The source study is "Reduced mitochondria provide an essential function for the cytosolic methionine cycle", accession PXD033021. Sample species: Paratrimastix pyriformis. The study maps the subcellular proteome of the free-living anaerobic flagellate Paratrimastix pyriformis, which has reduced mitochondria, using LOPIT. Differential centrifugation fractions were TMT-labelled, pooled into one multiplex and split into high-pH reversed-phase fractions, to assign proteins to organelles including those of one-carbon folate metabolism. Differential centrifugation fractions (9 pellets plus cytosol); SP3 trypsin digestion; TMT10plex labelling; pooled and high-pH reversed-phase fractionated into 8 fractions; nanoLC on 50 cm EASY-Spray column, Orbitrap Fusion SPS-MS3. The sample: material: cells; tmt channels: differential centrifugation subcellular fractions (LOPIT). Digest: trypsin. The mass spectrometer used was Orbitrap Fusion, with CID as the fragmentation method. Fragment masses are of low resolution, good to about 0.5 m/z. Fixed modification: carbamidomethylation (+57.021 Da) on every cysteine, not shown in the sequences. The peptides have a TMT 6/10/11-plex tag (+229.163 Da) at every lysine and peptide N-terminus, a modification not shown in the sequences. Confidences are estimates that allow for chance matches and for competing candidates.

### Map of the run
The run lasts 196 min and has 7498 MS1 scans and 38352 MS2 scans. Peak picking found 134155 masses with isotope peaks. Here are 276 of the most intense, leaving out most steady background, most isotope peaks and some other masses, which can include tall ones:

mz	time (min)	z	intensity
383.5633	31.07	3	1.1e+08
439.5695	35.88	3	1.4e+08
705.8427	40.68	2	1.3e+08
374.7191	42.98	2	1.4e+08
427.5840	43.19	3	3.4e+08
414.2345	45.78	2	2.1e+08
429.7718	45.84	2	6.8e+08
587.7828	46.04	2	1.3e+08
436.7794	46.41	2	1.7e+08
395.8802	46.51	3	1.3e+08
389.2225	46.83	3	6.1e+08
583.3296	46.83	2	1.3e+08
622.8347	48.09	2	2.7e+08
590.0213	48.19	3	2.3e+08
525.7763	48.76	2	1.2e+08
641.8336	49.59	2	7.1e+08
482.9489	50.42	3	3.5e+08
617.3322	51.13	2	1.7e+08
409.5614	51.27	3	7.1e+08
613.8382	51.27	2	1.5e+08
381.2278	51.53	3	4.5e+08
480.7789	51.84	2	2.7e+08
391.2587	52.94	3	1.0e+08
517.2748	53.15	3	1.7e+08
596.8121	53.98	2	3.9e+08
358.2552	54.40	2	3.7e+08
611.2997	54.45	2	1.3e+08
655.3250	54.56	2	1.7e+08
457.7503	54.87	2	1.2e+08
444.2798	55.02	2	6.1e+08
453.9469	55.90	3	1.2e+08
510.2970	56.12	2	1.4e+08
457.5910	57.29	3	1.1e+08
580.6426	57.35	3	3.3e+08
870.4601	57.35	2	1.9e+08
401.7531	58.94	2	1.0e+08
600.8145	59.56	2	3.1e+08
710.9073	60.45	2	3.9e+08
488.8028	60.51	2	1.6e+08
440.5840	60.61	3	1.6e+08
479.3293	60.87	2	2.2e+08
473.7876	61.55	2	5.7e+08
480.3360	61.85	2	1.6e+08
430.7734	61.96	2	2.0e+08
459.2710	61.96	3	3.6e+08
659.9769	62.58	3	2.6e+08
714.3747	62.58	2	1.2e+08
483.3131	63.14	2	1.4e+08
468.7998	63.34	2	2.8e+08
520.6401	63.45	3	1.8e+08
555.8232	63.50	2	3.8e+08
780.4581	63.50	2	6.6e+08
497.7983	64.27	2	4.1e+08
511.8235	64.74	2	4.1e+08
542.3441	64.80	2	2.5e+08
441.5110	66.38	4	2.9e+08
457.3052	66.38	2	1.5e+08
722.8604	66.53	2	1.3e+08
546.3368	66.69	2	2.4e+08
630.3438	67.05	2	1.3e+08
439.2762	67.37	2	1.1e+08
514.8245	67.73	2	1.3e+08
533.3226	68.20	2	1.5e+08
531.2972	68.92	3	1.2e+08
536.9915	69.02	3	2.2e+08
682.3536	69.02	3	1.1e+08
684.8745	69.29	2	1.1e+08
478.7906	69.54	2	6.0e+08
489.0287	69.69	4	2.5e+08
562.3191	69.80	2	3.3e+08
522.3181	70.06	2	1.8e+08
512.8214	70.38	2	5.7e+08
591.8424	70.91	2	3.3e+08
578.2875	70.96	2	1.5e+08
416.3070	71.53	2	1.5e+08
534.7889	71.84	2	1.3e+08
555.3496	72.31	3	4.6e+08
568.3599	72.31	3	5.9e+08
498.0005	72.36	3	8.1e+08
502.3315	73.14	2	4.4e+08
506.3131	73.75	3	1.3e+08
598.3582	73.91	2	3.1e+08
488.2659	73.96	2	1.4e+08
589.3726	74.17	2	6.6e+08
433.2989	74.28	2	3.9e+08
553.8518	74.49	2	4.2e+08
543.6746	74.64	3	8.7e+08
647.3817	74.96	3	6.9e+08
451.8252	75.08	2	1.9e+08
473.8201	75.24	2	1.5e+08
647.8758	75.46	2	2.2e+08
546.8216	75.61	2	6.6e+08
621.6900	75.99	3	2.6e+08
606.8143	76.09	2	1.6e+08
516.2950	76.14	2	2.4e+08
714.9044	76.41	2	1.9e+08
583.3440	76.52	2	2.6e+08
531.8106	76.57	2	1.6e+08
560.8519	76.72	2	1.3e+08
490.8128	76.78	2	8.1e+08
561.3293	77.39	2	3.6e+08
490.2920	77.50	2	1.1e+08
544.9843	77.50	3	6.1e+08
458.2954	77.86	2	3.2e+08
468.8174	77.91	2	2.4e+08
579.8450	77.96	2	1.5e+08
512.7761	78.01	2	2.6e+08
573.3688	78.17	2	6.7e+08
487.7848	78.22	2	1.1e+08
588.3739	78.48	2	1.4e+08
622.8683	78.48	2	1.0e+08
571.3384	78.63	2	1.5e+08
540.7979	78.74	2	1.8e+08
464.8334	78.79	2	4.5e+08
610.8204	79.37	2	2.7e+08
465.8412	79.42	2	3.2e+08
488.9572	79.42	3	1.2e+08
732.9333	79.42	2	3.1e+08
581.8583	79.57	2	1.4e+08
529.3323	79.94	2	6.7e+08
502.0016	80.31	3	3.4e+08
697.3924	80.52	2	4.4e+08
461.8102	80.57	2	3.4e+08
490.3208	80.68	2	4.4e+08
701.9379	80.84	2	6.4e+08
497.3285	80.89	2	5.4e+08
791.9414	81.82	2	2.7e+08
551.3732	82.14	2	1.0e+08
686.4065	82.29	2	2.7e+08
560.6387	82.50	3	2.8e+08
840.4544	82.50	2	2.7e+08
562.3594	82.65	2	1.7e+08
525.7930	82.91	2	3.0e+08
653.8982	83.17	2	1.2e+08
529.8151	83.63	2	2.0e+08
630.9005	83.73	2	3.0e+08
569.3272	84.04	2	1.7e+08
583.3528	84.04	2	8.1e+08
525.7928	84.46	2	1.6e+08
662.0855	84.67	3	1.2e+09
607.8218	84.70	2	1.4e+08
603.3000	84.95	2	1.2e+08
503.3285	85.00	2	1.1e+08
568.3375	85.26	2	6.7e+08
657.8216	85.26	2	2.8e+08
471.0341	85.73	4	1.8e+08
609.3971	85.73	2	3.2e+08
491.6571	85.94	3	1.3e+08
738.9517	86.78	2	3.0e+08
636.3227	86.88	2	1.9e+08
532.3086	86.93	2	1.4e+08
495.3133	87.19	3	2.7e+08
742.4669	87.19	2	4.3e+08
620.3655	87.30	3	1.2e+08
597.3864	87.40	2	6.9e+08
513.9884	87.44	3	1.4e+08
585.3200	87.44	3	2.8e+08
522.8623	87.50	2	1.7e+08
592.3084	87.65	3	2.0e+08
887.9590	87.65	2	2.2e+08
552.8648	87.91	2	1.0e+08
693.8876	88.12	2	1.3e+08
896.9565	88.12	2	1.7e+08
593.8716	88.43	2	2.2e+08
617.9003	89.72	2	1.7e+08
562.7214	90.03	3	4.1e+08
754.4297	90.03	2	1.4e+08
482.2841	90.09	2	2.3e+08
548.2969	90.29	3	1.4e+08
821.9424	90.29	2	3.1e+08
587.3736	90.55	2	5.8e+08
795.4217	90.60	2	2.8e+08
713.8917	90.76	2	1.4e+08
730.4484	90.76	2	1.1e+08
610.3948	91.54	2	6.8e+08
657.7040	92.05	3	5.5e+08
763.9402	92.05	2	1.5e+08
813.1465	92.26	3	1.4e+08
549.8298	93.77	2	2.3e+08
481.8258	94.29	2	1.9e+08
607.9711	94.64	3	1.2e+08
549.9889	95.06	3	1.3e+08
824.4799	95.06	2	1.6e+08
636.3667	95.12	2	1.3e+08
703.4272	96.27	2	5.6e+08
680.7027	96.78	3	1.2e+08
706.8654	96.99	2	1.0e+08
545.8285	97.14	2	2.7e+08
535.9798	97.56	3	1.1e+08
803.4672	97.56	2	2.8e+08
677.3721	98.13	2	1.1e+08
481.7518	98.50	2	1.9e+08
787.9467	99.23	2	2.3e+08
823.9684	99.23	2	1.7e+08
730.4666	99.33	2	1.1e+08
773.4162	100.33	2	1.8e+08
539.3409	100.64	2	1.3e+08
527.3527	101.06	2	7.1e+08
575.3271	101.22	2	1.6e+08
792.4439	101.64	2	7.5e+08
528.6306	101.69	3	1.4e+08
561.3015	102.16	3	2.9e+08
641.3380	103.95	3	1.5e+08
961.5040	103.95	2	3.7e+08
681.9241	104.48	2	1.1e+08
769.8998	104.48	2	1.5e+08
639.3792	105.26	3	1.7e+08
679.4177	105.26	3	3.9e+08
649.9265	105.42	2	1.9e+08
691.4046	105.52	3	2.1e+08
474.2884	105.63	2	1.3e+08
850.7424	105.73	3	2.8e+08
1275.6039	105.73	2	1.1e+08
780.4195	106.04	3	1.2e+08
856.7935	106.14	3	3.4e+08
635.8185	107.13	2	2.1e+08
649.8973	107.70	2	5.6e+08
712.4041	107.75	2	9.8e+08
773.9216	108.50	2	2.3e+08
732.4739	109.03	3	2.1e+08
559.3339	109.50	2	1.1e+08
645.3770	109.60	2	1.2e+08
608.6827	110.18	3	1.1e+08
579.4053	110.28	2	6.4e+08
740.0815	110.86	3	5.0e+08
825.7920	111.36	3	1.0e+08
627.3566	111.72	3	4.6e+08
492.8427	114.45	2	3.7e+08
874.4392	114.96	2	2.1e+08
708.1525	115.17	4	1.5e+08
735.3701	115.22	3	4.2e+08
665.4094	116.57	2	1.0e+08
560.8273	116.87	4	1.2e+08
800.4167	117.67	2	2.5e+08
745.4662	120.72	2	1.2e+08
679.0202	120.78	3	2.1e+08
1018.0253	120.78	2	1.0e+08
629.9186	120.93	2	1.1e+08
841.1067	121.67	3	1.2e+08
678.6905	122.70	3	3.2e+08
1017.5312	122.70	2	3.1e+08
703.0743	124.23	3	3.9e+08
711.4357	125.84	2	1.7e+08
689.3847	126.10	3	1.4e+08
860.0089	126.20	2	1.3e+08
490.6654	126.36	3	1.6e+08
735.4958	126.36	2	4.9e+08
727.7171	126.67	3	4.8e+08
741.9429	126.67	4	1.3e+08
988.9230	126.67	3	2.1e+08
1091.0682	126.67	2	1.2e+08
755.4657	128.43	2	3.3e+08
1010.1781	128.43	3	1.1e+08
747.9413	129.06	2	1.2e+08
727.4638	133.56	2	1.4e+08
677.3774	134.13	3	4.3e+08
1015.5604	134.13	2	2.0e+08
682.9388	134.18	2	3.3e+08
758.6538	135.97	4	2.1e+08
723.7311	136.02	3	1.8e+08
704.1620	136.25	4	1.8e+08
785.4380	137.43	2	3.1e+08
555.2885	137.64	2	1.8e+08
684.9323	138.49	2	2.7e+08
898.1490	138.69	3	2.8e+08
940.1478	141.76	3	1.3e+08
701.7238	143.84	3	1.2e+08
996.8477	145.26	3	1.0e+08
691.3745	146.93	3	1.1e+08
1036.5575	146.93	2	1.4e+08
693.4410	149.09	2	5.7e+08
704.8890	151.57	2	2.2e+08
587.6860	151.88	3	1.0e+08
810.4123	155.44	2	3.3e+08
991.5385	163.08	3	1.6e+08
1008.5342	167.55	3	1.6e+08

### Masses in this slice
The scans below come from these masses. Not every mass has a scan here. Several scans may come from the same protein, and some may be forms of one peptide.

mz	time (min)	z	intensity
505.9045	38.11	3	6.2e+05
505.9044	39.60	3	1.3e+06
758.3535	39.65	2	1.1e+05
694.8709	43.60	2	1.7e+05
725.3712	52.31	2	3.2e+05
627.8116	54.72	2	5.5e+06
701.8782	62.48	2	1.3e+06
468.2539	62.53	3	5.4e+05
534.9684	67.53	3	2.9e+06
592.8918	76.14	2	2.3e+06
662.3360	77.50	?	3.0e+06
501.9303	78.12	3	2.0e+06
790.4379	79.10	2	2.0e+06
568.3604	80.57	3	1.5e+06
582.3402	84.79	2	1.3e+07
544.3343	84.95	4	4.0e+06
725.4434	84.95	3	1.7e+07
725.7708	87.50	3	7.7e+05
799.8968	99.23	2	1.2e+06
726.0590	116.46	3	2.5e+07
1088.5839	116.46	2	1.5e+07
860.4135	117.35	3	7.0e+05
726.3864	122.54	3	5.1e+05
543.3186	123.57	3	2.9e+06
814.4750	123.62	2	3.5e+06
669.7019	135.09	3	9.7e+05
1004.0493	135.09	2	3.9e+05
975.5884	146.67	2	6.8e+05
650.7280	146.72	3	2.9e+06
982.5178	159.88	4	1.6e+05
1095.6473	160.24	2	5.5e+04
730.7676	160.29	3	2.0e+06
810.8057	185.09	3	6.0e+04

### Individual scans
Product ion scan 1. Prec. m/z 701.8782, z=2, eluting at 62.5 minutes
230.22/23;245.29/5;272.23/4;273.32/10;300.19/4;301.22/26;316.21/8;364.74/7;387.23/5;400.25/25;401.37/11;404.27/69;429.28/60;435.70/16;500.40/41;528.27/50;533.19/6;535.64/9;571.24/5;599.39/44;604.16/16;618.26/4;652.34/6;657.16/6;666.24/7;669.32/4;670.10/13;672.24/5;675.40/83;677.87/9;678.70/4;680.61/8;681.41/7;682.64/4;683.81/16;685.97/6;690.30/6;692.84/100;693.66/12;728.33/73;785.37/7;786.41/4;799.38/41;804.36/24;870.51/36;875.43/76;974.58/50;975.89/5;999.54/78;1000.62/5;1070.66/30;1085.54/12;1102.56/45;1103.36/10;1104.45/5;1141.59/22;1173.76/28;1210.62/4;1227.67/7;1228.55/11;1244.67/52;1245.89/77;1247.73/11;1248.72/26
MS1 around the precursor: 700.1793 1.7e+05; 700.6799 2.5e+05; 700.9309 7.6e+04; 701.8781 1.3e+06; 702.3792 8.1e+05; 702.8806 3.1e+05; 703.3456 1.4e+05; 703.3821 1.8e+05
Top candidate: AQVAEAAEAASR
Certainty: high, 99%
From: Multidrug resistance-associated protein 9 (PAPYR_10081, A0ABQ8U9G3)
Marked peaks:
ion	m/z
a1+	273.32
b1+	301.22
y3-NH3+	316.21
y4-NH3+	387.23
y4+	404.27
b2+	429.28
a3+	500.40
b3+	528.27
y5+	533.19
b4+	599.39
y7+	675.40
precursor-H2O++	692.84
b5+	728.33
b6+	799.38
y8+	804.36
b7+	870.51
y9+	875.43
y10+	974.58
b8+	999.54
b8+ isotope	1000.62
b9+	1070.66
y11-NH3+	1085.54
y11+	1102.56
y11+ isotope	1103.36
b10+	1141.59
b11-H2O+	1210.62
b11+	1228.55

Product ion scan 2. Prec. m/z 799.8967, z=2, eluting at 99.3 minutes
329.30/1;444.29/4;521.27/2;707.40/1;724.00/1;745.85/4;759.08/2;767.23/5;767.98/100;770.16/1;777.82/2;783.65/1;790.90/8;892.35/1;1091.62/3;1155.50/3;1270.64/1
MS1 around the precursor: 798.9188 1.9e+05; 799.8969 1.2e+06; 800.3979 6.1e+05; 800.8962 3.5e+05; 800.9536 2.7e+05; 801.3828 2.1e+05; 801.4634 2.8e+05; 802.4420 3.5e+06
Top candidate: VDAMM[+15.9949]VGEFAQR
Certainty: low, 50%
Other candidates: VDAM[+15.9949]MVGEFAQR (low, 40%)
From: Histidine kinase (PAPYR_703, A0ABQ8UZ95)
Marked peaks, taking the likeliest candidate:
ion	m/z
b1+	329.30
b2+	444.29
y4+	521.27
y6+	707.40
precursor-H2O++	790.90
y10+	1155.50

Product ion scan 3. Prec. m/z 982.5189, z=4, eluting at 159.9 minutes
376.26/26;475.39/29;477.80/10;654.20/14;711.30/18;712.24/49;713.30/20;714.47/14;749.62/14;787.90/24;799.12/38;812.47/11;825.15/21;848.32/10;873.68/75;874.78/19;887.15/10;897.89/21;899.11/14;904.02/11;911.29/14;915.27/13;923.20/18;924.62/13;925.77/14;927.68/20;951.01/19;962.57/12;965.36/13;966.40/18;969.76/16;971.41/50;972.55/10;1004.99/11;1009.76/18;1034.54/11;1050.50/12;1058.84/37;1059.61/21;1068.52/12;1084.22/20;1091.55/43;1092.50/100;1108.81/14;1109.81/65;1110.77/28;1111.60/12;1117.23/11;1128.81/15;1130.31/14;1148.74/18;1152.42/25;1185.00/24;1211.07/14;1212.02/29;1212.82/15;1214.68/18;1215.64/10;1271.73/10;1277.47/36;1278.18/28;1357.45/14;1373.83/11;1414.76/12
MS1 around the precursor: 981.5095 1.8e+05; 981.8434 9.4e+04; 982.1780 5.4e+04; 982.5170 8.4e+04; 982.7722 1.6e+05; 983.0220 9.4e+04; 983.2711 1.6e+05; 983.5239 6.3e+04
Top candidate: AANPEIAGFNPDAVVVCQVPQLQMNPAEYVVK
Certainty: fairly high, 90%
From: Histidine kinase (PAPYR_703, A0ABQ8UZ95)
Marked peaks:
ion	m/z
y1+	376.26
y2+	475.39
b5+	712.24
b5+ isotope	713.30
b14++	799.12
y13++	873.68
b16++	897.89
y14++	923.20
y7+	1034.54
b19++	1091.55
y8+	1148.74
b10+	1214.68
y22++	1357.45

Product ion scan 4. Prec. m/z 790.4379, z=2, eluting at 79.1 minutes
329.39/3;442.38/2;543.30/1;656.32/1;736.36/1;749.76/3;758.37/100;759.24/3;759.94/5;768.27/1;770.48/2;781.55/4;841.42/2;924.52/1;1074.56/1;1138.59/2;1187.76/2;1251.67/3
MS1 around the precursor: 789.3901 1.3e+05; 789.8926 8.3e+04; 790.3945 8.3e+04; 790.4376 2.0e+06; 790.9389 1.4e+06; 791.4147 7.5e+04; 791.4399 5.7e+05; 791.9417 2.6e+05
Top candidate: VITLNAGSM[+15.9949]TTAR
Certainty: fairly high, 90%
From: Store-operated calcium entry-associated regulatory factor (PAPYR_746, A0ABQ8UUC9)
Marked peaks:
ion	m/z
b1+	329.39
b2+	442.38
b5+	770.48
precursor-H2O++	781.55
y11+	1138.59
y12+	1251.67

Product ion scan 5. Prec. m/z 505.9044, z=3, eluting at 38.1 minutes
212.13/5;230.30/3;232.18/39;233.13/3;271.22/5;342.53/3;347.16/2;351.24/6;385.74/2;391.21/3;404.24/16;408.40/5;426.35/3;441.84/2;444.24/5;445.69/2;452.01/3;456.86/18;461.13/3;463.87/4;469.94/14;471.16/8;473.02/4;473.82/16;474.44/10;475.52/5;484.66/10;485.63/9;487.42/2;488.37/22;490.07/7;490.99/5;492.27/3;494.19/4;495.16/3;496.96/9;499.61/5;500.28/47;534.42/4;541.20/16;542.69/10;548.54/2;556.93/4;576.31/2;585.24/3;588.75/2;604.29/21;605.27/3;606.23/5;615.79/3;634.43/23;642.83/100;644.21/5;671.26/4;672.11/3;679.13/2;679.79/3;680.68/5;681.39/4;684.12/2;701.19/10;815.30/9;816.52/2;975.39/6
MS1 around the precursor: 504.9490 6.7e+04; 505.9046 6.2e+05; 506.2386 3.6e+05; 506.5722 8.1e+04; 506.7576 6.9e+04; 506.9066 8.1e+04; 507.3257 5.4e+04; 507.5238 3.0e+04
Top candidate: ITCPNCHGN[+0.9840]GR
Certainty: high, 99%
From: Histidine kinase (PAPYR_703, A0ABQ8UZ95)
Marked peaks:
ion	m/z
y2+	232.18
y5++	271.22
y3+	347.16
y4+	404.24
b2+	444.24
y8++	456.86
b6++	488.37
precursor-H2O+++	500.28
y5+	541.20
b8++	585.24
b3+	604.29
b3+ isotope	605.27
b9++	642.83
b10++	671.26
y6+	701.19
y7+	815.30
b6+	975.39

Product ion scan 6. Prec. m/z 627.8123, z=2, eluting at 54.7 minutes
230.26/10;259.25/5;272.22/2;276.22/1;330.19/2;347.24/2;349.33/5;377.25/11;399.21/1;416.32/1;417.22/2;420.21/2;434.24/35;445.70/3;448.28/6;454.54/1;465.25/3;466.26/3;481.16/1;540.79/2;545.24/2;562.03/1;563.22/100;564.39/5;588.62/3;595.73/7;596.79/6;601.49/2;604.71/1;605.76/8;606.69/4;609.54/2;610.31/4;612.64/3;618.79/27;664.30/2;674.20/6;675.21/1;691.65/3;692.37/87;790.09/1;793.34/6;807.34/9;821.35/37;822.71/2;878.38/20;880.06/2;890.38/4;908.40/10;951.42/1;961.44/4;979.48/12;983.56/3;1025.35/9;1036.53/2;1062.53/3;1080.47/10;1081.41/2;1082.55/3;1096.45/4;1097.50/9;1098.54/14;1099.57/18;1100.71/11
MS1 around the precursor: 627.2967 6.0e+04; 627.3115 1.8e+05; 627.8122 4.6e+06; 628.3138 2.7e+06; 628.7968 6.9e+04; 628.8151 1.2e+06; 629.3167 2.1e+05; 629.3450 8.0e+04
Top candidate: FADEESATR
Certainty: high, 99%
From: Splicing factor U2af 38 kDa subunit (PAPYR_5106, A0ABQ8UJR6)
Marked peaks:
ion	m/z
y3+	347.24
a1+	349.33
b1+	377.25
y4+	434.24
b2+	448.28
y5+ or b3+	563.22
precursor-H2O++	618.79
y6+ or b4+	692.37
a5+	793.34
y7+	807.34
b5+	821.35
y8+	878.38
b6-H2O+	890.38
b6+	908.40
b7-H2O+	961.44
b7+	979.48
b8-H2O+	1062.53
b8+	1080.47
b8+ isotope	1081.41

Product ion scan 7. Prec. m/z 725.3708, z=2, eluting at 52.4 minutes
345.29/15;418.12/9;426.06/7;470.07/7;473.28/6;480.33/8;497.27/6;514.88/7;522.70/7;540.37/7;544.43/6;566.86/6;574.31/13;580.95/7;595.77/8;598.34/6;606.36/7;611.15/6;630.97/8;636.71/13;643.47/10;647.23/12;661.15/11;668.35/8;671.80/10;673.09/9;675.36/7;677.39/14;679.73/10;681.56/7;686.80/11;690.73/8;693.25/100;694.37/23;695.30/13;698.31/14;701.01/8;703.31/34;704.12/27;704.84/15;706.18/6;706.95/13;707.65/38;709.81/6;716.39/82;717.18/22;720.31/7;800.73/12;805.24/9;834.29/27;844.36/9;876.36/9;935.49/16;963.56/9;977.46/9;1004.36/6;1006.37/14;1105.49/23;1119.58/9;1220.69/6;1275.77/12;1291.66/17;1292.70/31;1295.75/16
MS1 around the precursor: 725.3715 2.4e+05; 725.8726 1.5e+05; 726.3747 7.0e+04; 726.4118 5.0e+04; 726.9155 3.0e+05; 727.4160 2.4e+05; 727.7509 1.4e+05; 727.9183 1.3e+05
Top candidate: DTCQAATLANR
Certainty: high, 99%
From: GPI-anchor transamidase (PAPYR_872, A0ABQ8UTW1)
Marked peaks:
ion	m/z
b1+	345.29
a2+	418.12
y4+	473.28
y5+	574.31
b3+	606.36
b5+	805.24
y8+	844.36
b6+	876.36
b7+	977.46
y9+	1004.36
y10+	1105.49

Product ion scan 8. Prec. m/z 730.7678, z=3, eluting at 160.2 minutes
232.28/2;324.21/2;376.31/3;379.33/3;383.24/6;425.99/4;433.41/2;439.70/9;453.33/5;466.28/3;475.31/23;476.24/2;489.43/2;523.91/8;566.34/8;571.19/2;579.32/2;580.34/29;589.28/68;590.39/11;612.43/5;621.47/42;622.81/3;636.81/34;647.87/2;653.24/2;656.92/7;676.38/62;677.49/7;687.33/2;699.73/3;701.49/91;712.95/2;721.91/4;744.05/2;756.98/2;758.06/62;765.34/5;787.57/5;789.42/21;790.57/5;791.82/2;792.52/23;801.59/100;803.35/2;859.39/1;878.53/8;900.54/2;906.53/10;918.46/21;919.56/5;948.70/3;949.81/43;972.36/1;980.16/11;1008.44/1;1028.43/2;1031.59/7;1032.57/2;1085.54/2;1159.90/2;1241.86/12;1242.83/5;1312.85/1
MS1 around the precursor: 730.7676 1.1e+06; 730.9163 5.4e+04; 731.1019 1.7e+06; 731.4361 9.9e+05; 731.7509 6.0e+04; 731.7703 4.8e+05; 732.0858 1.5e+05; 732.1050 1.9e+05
Top candidate: HVLGEIAPLLELSPIFGR
Certainty: high, 99%
From: ATP-binding cassette sub-family E member 1 (PAPYR_11696, A0ABQ8U5P2)
Marked peaks:
ion	m/z
y3+	379.33
b5++	383.24
b6++	439.70
b2+	466.28
y4-NH3+ or b7++	475.31
b8++	523.91
b3+	579.32
b9++	580.34
y5+	589.28
y5+ isotope	590.39
y11-H2O++	612.43
y11++	621.47
b10++	636.81
y12++	656.92
y6+	676.38
y6+ isotope	677.49
b11++	701.49
b12++	758.06
b5+	765.34
y7+	789.42
y7+ isotope	790.57
b13-H2O++	792.52
b13++	801.59
b6+	878.53
b15++	906.53
y8+	918.46
y8+ isotope	919.56
b16++	980.16
y9+	1031.59
y9+ isotope	1032.57
y11+	1241.86
y11+ isotope	1242.83
y12+	1312.85

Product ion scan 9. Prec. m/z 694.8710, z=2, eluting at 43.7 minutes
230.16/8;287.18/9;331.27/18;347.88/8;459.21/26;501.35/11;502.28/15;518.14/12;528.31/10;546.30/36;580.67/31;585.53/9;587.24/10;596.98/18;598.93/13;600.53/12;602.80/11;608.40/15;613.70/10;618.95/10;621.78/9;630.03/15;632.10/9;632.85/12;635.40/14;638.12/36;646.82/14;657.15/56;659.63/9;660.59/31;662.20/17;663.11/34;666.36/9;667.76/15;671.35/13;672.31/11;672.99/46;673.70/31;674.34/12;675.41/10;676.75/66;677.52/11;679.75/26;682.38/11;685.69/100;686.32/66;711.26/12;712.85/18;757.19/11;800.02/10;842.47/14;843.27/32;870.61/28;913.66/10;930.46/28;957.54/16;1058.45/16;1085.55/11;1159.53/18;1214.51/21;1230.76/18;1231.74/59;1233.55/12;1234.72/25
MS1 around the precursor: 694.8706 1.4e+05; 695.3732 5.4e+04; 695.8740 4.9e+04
Top candidate: TQSPNISQER
Certainty: high, 99%
From: Histidine kinase (PAPYR_703, A0ABQ8UZ95)
Marked peaks:
ion	m/z
b2++	230.16
y2-NH3+	287.18
b1+	331.27
b2+	459.21
y4-NH3+	502.28
a3+	518.14
b3-H2O+	528.31
b3+	546.30
precursor-H2O++	685.69
y7+	843.27
b6+	870.61
y8+	930.46
b7+	957.54
y9+	1058.45
b8+	1085.55
b9+	1214.51

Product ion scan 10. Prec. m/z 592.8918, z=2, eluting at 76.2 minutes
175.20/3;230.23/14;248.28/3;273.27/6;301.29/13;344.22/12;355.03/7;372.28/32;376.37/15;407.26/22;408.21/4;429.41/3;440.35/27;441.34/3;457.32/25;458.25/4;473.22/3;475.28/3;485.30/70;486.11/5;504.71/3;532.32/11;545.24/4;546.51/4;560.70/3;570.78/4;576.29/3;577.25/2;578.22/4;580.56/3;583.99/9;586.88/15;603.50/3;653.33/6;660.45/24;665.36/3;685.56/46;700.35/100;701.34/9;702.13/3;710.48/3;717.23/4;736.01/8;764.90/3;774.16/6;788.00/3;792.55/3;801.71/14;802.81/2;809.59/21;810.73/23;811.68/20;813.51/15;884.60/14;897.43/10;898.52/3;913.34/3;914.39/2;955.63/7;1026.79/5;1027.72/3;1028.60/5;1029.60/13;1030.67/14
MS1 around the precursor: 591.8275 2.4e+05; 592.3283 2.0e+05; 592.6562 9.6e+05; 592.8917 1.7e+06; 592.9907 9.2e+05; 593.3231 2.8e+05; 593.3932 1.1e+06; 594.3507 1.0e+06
Top candidate: AALPAGVK
Certainty: high, 99%
From: SET and MYND domain-containing protein (PAPYR_5895, A0ABQ8UGG0)
Marked peaks:
ion	m/z
a1+	273.27
b1+	301.29
a2+	344.22
b2+	372.28
y1+	376.37
y6++	407.26
a3+ or y2-H2O+	457.32
y2+	475.28
b3+	485.30
b3+ isotope	486.11
y3+	532.32
precursor-H2O++	583.99
y4+	603.50
b5+	653.33
y5+	700.35
y5+ isotope	701.34
b6+	710.48
b7+	809.59
y6+	813.51
y7+	884.60

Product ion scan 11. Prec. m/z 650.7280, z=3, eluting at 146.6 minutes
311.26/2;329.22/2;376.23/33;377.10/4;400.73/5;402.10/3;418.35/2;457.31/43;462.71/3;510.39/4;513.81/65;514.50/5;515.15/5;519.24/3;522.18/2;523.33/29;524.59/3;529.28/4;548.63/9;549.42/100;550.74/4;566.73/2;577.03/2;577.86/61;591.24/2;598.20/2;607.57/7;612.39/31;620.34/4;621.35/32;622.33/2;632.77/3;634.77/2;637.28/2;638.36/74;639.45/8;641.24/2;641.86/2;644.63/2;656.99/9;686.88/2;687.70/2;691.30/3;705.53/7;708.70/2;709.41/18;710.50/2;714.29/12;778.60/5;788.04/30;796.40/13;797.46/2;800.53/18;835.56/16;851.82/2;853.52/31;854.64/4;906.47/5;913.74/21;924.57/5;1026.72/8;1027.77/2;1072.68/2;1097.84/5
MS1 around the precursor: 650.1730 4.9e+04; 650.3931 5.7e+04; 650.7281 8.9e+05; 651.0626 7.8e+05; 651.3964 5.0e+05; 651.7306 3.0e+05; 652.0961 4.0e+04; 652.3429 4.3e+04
Top candidate: VTVTGLILAGSADFK
Certainty: high, 99%
From: Eukaryotic peptide chain release factor subunit 1 (PAPYR_376, A0ABQ8UVJ1)
Marked peaks:
ion	m/z
b1+	329.22
y1+	376.23
y1+ isotope	377.10
b7++	457.31
y7++	462.71
b8++	513.81
y8++	519.24
y2+	523.33
b3+	529.28
b9++	549.42
b10++	577.86
b4-H2O+ or b11-H2O++	612.39
y3-H2O+	620.34
b11++	621.35
y3+	638.36
y3+ isotope	639.45
b12++	656.99
y4-H2O+	691.30
b13-H2O++	705.53
y4+	709.41
y4+ isotope	710.50
b13++	714.29
b14++	788.04
y5+	796.40
y5+ isotope	797.46
b6+	800.53
y6+	853.52
y6+ isotope	854.64
y7-H2O+	906.47
b7+	913.74
y7+	924.57
b8+	1026.72
b8+ isotope	1027.77
b9+	1097.84

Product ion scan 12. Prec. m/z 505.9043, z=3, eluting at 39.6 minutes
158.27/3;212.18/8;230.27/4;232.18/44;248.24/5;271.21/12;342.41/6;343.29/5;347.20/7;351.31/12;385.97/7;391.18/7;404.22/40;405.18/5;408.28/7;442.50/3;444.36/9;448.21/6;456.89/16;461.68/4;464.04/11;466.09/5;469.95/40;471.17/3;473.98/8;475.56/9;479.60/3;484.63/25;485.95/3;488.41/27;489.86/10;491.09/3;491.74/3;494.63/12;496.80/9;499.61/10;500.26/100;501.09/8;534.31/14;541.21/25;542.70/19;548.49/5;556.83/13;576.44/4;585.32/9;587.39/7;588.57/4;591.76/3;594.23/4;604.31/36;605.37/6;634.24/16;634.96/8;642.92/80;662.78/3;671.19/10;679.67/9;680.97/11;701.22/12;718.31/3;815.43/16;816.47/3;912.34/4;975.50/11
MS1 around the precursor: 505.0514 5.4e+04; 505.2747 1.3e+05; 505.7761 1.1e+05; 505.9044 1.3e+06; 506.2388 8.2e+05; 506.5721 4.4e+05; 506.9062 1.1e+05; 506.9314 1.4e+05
The same precursor as scan 5. Recurring here: scan 5's b10++, y2+, y3+, y4+, y5+, y5++, y6+ and y8++.
Top candidate: ITCPNCHGN[+0.9840]GR
Certainty: high, 99%
From: Histidine kinase (PAPYR_703, A0ABQ8UZ95)
Marked peaks:
ion	m/z
y2+	232.18
y5++	271.21
y3+	347.20
y6++	351.31
y4+	404.22
y4+ isotope	405.18
b2+	444.36
y8++	456.89
b6++	488.41
precursor-H2O+++	500.26
y5+	541.21
b7++	556.83
b8++	585.32
b3+	604.31
b3+ isotope	605.37
b9-NH3++ or b9-H2O++	634.24
b9++	642.92
b10++	671.19
y6+	701.22
b5+	815.43
b5+ isotope	816.47
y8+	912.34
b6+	975.50

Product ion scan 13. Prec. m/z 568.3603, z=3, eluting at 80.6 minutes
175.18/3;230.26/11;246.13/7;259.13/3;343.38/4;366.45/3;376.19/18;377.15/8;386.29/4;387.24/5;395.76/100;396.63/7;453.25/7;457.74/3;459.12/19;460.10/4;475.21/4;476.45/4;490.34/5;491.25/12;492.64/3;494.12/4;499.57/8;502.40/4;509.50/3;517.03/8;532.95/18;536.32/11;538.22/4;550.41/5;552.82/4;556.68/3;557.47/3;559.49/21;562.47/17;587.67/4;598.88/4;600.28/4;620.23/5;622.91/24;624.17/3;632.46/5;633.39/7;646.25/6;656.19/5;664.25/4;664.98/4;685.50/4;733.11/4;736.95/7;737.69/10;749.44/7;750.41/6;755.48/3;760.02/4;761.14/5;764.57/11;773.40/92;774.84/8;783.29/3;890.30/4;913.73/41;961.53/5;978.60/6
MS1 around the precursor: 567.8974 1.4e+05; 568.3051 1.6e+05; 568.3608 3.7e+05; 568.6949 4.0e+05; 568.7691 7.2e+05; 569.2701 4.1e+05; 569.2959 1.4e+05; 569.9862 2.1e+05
Top candidate: NDILIDGKK
Certainty: fairly high, 95%
From: lipoate--protein ligase (PAPYR_4362, A0ABQ8UK84)
Marked peaks:
ion	m/z
b2++	230.26
y1+	376.19
y3++	395.76
y4++	453.25
b2+	459.12
b2+ isotope	460.10
precursor-H2O+++	562.47
y7++	622.91
y3-NH3+	773.40
b6+	913.73

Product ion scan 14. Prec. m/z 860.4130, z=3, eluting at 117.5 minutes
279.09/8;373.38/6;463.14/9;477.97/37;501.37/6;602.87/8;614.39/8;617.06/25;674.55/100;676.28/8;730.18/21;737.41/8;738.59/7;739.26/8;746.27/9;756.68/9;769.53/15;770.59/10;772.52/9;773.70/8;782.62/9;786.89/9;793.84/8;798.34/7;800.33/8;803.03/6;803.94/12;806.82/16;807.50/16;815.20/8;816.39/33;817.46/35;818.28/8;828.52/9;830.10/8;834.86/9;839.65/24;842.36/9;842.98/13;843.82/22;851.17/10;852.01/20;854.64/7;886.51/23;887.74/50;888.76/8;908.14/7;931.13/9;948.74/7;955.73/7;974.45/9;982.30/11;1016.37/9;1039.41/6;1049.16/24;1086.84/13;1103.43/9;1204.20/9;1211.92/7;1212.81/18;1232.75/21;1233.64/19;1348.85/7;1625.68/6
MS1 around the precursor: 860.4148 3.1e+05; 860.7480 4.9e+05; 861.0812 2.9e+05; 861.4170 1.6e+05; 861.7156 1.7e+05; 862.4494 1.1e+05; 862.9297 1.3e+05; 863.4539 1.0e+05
Top candidate: QVRPEDFMDEEDIENLTGGR
Certainty: fairly high, 90%
From: G-patch domain (PAPYR_1244, A0ABQ8USG9)
Marked peaks:
ion	m/z
y4-NH3+	373.38
b6++	477.97
y11++ or b8++	617.06
y12++ or b9++	674.55
b10-H2O++	730.18
b10++	739.26
y7+	746.27
b5+	839.65
b12-H2O++	852.01
precursor-H2O+++	854.64
y9+	974.45
b14++	982.30
b15++	1039.41
b16-H2O++	1086.84
y10+ or y19-NH3++	1103.43
b8+ or y11+	1232.75
y14+	1625.68

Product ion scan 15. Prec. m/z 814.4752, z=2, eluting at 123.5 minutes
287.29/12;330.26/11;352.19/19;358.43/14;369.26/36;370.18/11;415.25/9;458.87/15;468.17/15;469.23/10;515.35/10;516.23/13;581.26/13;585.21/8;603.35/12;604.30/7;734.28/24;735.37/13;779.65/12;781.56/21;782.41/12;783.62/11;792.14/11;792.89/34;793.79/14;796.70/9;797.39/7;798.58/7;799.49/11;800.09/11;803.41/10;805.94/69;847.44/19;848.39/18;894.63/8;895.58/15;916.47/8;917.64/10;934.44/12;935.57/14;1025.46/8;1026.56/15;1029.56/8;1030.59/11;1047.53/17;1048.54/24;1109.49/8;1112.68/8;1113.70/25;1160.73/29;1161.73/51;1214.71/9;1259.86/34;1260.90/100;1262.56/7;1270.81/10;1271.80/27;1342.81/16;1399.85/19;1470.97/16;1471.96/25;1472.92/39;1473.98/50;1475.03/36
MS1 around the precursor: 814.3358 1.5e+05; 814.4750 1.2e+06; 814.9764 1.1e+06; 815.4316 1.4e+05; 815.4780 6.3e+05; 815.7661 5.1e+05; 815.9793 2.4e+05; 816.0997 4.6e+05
Top candidate: GAGTSMISLIVPPR
Certainty: high, 99%
From: Eukaryotic peptide chain release factor subunit 1 (PAPYR_376, A0ABQ8UVJ1)
Marked peaks:
ion	m/z
b1+	287.29
a2+	330.26
y3-NH3+	352.19
b2+	358.43
y3+	369.26
y3+ isotope	370.18
b3+	415.25
y4+	468.17
b4+	516.23
y5+	581.26
b5-H2O+	585.21
b5+	603.35
b6+	734.28
b6+ isotope	735.37
y7+	781.56
y7+ isotope	782.41
precursor-H2O++	805.94
b7+	847.44
y8+	894.63
b8-H2O+	916.47
b8+	934.44
y9+	1025.46
b9-H2O+	1029.56
b9+	1047.53
y10+	1112.68
b10+	1160.73
b11+	1259.86
y12+	1270.81

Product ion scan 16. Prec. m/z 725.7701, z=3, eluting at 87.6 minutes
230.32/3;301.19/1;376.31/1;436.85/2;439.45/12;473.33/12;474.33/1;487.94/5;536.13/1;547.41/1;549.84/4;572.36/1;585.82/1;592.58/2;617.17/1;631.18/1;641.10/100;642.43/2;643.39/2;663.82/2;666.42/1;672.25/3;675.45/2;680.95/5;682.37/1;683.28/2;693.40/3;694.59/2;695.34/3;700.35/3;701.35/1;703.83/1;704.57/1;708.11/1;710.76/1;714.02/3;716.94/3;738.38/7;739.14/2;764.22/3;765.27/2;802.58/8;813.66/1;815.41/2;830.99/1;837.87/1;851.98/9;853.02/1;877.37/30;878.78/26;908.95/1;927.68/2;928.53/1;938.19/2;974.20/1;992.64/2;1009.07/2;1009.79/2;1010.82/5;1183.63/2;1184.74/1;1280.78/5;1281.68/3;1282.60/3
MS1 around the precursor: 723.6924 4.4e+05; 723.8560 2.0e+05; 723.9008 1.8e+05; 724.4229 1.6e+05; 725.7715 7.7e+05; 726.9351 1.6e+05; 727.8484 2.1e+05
Top candidate: ATIKPQ[+0.9840]YVDQVPK
Certainty: fairly high, 95%
From: ATP-binding cassette sub-family E member 1 (PAPYR_11696, A0ABQ8U5P2)
Marked peaks:
ion	m/z
b4++	436.85
y2+	473.33
y2+ isotope	474.33
b6++	549.84
b8++	680.95
y4+	700.35
y4+ isotope	701.35
b9++	738.38
b10++	802.58
b11++	851.98
y11-H2O++	878.78

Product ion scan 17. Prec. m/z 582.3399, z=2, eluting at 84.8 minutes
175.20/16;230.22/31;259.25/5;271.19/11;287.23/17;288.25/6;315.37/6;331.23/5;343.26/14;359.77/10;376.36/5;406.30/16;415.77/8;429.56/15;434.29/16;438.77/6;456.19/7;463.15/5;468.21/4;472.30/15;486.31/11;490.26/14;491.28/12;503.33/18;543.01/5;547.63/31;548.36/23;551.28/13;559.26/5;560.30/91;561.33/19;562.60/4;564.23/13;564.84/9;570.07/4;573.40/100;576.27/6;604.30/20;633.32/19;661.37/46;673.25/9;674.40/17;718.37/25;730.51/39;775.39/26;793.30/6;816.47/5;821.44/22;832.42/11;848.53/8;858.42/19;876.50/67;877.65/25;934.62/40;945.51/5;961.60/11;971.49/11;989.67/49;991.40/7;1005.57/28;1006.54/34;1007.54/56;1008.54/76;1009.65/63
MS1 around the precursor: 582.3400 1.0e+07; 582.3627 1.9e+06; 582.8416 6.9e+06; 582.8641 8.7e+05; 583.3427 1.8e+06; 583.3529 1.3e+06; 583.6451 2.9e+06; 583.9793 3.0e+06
Top candidate: GFGGIGGTLR
Certainty: high, 99%
From: Eukaryotic peptide chain release factor subunit 1 (PAPYR_376, A0ABQ8UVJ1)
Marked peaks:
ion	m/z
y1+	175.20
a1+	259.25
y2-NH3+	271.19
b1+	287.23
a2+	406.30
b2+	434.29
a3+	463.15
y5-NH3+	486.31
y5+	503.33
b4+	548.36
precursor-H2O++	573.40
b5+	661.37
y7+	673.25
b6+	718.37
y8+	730.51
b7+	775.39
a8+	848.53
b8-H2O+	858.42
b8+	876.50
b9-H2O+	971.49
b9+	989.67

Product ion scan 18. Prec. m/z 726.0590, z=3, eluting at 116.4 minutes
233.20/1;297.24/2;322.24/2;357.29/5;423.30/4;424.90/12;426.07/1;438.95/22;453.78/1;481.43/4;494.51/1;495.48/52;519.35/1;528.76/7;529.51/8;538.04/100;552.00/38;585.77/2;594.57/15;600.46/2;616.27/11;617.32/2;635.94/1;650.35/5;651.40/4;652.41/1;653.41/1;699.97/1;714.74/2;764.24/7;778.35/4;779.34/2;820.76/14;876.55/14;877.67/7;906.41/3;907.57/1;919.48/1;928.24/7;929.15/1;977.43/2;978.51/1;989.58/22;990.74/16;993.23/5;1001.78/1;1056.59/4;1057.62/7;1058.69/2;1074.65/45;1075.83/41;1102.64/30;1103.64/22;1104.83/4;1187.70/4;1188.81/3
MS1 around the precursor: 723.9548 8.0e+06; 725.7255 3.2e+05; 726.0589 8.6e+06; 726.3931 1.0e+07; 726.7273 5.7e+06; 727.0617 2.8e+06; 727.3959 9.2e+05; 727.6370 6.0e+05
Top candidate: EEQPYIIPAQQLNTFR
Certainty: high, 99%
From: Histidine kinase (PAPYR_703, A0ABQ8UZ95)
Marked peaks:
ion	m/z
y2+	322.24
y3+	423.30
b5++	438.95
b6++	495.48
y9++	538.04
b7++	552.00
y10++	594.57
b8++	600.46
b3+	616.27
b3+ isotope	617.32
y5+	650.35
b11++	764.24
y6+	778.35
y6+ isotope	779.34
b12++	820.76
b5+	876.55
y7+	906.41
y7+ isotope	907.57
b14++	928.24
b6+	989.58
b6+ isotope	990.74
y9-H2O+	1056.59
y9-NH3+	1057.62
y9-NH3+ isotope	1058.69
y9+	1074.65
b7+	1102.64
b7+ isotope	1103.64
y10+	1187.70
y10+ isotope	1188.81

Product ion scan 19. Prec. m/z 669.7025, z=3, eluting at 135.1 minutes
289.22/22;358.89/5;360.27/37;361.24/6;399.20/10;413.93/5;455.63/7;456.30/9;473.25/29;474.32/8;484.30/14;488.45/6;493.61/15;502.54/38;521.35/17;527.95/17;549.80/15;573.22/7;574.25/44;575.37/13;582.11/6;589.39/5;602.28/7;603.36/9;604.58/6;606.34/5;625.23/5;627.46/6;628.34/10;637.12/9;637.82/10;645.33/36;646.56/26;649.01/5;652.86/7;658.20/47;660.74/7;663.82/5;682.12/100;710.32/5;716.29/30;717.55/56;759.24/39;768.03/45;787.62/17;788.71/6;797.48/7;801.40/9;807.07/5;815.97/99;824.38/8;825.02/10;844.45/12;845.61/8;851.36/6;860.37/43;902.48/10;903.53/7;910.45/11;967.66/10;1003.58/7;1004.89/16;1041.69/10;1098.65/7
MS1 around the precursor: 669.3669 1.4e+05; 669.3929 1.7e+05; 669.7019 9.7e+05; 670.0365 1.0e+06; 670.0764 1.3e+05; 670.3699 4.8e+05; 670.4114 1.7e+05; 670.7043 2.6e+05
Compared with scan 7, this peptide measures about 557.36 Da heavier. The peaks in common include that scan's y4+, y5+ and y8+. Moved by the same mass: scan 7's b1+ to 902.48 (b6+ here).
Top candidate: LLFLADTCQAATLANR
Certainty: high, 99%
From: GPI-anchor transamidase (PAPYR_872, A0ABQ8UTW1)
Marked peaks:
ion	m/z
y2+	289.22
y3+	360.27
y3+ isotope	361.24
b2+	456.30
y4+	473.25
y4+ isotope	474.32
y9++ or b7++	502.54
y5+	574.25
b3+	603.36
y6-H2O+	627.46
y6-NH3+	628.34
y6+	645.33
precursor-H2O+++	663.82
b10++	682.12
y7+	716.29
b11++	717.55
b12++	768.03
b5+	787.62
b5+ isotope	788.71
y8+	844.45
y8+ isotope	845.61
b14++	860.37
b6+	902.48
b6+ isotope	903.53
b7+	1003.58

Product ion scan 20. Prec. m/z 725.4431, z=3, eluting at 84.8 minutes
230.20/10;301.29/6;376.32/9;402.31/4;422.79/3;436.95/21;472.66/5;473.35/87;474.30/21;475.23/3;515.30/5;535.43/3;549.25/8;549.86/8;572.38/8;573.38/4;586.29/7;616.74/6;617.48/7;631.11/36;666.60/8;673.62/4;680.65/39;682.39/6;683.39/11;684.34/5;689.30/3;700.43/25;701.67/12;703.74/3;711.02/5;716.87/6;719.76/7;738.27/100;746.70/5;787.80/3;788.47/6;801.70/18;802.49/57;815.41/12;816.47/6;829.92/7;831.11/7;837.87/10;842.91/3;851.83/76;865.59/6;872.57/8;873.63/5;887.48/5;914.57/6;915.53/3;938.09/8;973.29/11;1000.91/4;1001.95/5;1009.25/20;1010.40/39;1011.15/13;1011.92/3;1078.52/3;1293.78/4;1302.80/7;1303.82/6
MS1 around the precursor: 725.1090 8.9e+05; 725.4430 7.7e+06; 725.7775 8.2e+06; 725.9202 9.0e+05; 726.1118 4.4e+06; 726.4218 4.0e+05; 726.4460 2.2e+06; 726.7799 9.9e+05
Against scan 16, this peptide measures about 0.98 Da lighter. Shared peaks include that scan's b4++, b6++, b8++, b9++, b11++, y2+ and y4+.
Top candidate: ATIKPQYVDQVPK
Certainty: high, 99%
From: ATP-binding cassette sub-family E member 1 (PAPYR_11696, A0ABQ8U5P2)
Marked peaks:
ion	m/z
b1+	301.29
y1+	376.32
b2+	402.31
b4++	436.95
y2+	473.35
y2+ isotope	474.30
b3+	515.30
b6++	549.86
y3+	572.38
y3+ isotope	573.38
b7++	631.11
b8++	680.65
y4-H2O+	682.39
y4-NH3+	683.39
y4-NH3+ isotope	684.34
y4+	700.43
b9++	738.27
b10++	801.70
y5+	815.41
y5+ isotope	816.47
b11++	851.83
b4+	872.57
b4+ isotope	873.63
y6+	914.57
y6+ isotope	915.53
y9+	1302.80
y9+ isotope	1303.82

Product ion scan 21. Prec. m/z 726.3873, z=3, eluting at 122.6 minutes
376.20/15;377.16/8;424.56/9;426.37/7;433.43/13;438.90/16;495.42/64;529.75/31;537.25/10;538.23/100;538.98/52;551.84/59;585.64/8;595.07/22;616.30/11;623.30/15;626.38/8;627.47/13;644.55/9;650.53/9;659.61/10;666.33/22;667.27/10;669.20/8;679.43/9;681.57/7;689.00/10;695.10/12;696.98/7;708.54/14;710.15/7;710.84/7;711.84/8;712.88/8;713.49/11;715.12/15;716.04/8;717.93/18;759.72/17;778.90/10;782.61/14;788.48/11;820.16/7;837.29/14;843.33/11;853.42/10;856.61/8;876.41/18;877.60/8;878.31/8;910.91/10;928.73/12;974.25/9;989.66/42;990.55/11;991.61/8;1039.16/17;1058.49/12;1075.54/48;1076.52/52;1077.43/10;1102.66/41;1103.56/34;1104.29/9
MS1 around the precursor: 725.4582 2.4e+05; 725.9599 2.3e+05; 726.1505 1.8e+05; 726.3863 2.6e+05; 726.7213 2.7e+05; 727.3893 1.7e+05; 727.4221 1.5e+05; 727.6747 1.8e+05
Top candidate: EEQPYIIPAQ[+0.9840]QLNTFR
Certainty: low, 45%
Other candidates: EEQPYIIPAQQ[+0.9840]LNTFR (very low, 25%)
From: Histidine kinase (PAPYR_703, A0ABQ8UZ95), if the peptide is right
Marked peaks, taking the likeliest candidate:
ion	m/z
b6++	495.42
y4+	537.25
y9++	538.23
b7++	551.84
y10++	595.07
b3+	616.30
y5+	650.53
b4+	713.49
b5+	876.41
b5+ isotope	877.60
b13++	878.31
b14++	928.73
b6+	989.66
b6+ isotope	990.55
y9+	1075.54
b7+	1102.66
b7+ isotope	1103.56

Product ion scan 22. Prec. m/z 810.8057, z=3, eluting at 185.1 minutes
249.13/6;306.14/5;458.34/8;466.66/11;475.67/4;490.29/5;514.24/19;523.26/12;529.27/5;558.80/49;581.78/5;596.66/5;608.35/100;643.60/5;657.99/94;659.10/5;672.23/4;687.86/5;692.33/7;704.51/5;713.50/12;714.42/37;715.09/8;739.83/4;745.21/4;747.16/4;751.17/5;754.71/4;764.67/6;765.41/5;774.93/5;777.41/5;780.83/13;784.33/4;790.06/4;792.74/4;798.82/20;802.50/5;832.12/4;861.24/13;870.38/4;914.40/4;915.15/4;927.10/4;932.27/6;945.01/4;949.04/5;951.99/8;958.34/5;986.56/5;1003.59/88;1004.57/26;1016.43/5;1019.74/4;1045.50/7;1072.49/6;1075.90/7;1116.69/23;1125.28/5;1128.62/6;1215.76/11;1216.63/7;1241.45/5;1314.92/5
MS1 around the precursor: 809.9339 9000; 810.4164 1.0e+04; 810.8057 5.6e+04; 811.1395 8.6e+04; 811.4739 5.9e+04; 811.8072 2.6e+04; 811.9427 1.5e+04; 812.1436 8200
Top candidate: AQCLETIAVVLPTLYAGLLR
Certainty: fairly high, 90%
From: Uncharacterized protein (PAPYR_3539, A0ABQ8ULU6)
Marked peaks:
ion	m/z
y4+	458.34
b6++	466.66
b7++	523.26
y5+	529.27
y10++	558.80
y11++	608.35
y12++ or b10++	657.99
y6+	692.33
b11++	714.42
b14-H2O++	861.24
b6-H2O+	914.40
y9-NH3+	986.56
y9+	1003.59
y9+ isotope	1004.57
b7+	1045.50
y10+ or b8+	1116.69
b19++	1128.62
y11+ or b9+	1215.76

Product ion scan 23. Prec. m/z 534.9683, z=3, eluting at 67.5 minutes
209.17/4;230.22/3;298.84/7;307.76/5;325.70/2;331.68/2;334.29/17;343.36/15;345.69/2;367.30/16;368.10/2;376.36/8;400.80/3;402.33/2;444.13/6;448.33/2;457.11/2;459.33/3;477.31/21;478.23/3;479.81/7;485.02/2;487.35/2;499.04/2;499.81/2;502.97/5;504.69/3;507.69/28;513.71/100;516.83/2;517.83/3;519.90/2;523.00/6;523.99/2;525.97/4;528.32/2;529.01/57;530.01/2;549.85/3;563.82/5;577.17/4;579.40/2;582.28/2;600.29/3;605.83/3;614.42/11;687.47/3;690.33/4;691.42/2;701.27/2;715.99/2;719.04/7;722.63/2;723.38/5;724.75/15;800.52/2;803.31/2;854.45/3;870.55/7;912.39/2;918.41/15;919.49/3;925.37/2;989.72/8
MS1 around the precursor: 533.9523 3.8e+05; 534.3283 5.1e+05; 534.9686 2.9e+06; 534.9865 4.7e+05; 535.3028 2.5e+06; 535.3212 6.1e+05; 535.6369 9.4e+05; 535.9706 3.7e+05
Top candidate: AM[+15.9949]EILDAHTK
Certainty: high, 99%
From: Histidine kinase (PAPYR_703, A0ABQ8UZ95)
Marked peaks:
ion	m/z
y3++	307.76
y4++ or y7+++	343.36
y1+	376.36
y5++	400.80
y2-H2O+	459.33
y2+	477.31
y2+ isotope	478.23
y7++	513.71
precursor-H2O+++	529.01
b8++	563.82
b3+	577.17
y3+	614.42
b4+	690.33
b4+ isotope	691.42
b6+	918.41
b6+ isotope	919.49
b7+	989.72

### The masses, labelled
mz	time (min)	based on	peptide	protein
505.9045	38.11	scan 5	ITCPNCHGN[+0.9840]GR	Histidine kinase (A0ABQ8UZ95)
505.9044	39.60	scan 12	ITCPNCHGN[+0.9840]GR	Histidine kinase (A0ABQ8UZ95)
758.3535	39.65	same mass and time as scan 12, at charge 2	ITCPNCHGN[+0.9840]GR	Histidine kinase (A0ABQ8UZ95)
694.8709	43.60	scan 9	TQSPNISQER	Histidine kinase (A0ABQ8UZ95)
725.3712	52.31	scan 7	DTCQAATLANR	GPI-anchor transamidase (A0ABQ8UTW1)
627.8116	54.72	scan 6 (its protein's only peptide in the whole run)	FADEESATR	Splicing factor U2af 38 kDa subunit (A0ABQ8UJR6) (rests on one peptide)
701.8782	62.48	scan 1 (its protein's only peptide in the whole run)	AQVAEAAEAASR	Multidrug resistance-associated protein 9 (A0ABQ8U9G3) (rests on one peptide)
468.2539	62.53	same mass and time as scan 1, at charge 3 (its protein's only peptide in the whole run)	AQVAEAAEAASR	Multidrug resistance-associated protein 9 (A0ABQ8U9G3) (rests on one peptide)
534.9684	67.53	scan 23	AM[+15.9949]EILDAHTK	Histidine kinase (A0ABQ8UZ95)
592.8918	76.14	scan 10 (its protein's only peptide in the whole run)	AALPAGVK	SET and MYND domain-containing protein (A0ABQ8UGG0) (rests on one peptide)
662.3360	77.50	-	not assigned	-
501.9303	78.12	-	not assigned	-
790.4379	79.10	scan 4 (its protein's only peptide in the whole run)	VITLNAGSM[+15.9949]TTAR	Store-operated calcium entry-associated regulatory factor (A0ABQ8UUC9) (rests on one peptide)
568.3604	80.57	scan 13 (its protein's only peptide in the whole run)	NDILIDGKK	lipoate--protein ligase (A0ABQ8UK84) (rests on one peptide)
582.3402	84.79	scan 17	GFGGIGGTLR	Eukaryotic peptide chain release factor subunit 1 (A0ABQ8UVJ1)
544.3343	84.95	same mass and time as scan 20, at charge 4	ATIKPQYVDQVPK	ATP-binding cassette sub-family E member 1 (A0ABQ8U5P2)
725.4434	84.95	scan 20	ATIKPQYVDQVPK	ATP-binding cassette sub-family E member 1 (A0ABQ8U5P2)
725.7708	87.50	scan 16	ATIKPQ[+0.9840]YVDQVPK	ATP-binding cassette sub-family E member 1 (A0ABQ8U5P2)
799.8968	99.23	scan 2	VDAMM[+15.9949]VGEFAQR (site uncertain)	Histidine kinase (A0ABQ8UZ95)
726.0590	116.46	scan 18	EEQPYIIPAQQLNTFR	Histidine kinase (A0ABQ8UZ95)
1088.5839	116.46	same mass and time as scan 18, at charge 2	EEQPYIIPAQQLNTFR	Histidine kinase (A0ABQ8UZ95)
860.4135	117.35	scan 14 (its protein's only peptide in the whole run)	QVRPEDFMDEEDIENLTGGR	G-patch domain (A0ABQ8USG9) (rests on one peptide)
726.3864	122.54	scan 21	EEQPYIIPAQ[+0.9840]QLNTFR (only a guess)	Histidine kinase (A0ABQ8UZ95), if the peptide is right
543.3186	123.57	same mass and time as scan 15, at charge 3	GAGTSMISLIVPPR	Eukaryotic peptide chain release factor subunit 1 (A0ABQ8UVJ1)
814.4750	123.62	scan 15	GAGTSMISLIVPPR	Eukaryotic peptide chain release factor subunit 1 (A0ABQ8UVJ1)
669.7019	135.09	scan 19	LLFLADTCQAATLANR	GPI-anchor transamidase (A0ABQ8UTW1)
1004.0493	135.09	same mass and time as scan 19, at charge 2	LLFLADTCQAATLANR	GPI-anchor transamidase (A0ABQ8UTW1)
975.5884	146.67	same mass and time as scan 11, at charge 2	VTVTGLILAGSADFK	Eukaryotic peptide chain release factor subunit 1 (A0ABQ8UVJ1)
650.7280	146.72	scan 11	VTVTGLILAGSADFK	Eukaryotic peptide chain release factor subunit 1 (A0ABQ8UVJ1)
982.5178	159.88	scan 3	AANPEIAGFNPDAVVVCQVPQLQMNPAEYVVK	Histidine kinase (A0ABQ8UZ95)
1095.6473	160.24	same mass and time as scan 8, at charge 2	HVLGEIAPLLELSPIFGR	ATP-binding cassette sub-family E member 1 (A0ABQ8U5P2)
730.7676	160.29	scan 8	HVLGEIAPLLELSPIFGR	ATP-binding cassette sub-family E member 1 (A0ABQ8U5P2)
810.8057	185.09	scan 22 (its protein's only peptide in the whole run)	AQCLETIAVVLPTLYAGLLR	Uncharacterized protein (A0ABQ8ULU6) (rests on one peptide)

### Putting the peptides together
- Scans 2, 3, 5, 9, 12, 18 and 23: 6 peptides of Histidine kinase (PAPYR_703, A0ABQ8UZ95). These scans cover residues 127-158, 163-182, 277-287, 396-411 and 420-431 of its 2527 residues. Scan 21 may belong here too.
- Scans 7 and 19: 2 peptides of GPI-anchor transamidase (PAPYR_872, A0ABQ8UTW1). These scans cover residues 187-202 of its 331 residues.
- Scans 8, 16 and 20: 2 peptides of ATP-binding cassette sub-family E member 1 (PAPYR_11696, A0ABQ8U5P2). These scans cover residues 183-195 and 214-231 of its 621 residues.
- Scans 11, 15 and 17: 3 peptides of Eukaryotic peptide chain release factor subunit 1 (PAPYR_376, A0ABQ8UVJ1). These scans cover residues 53-66, 242-256 and 427-436 of its 546 residues.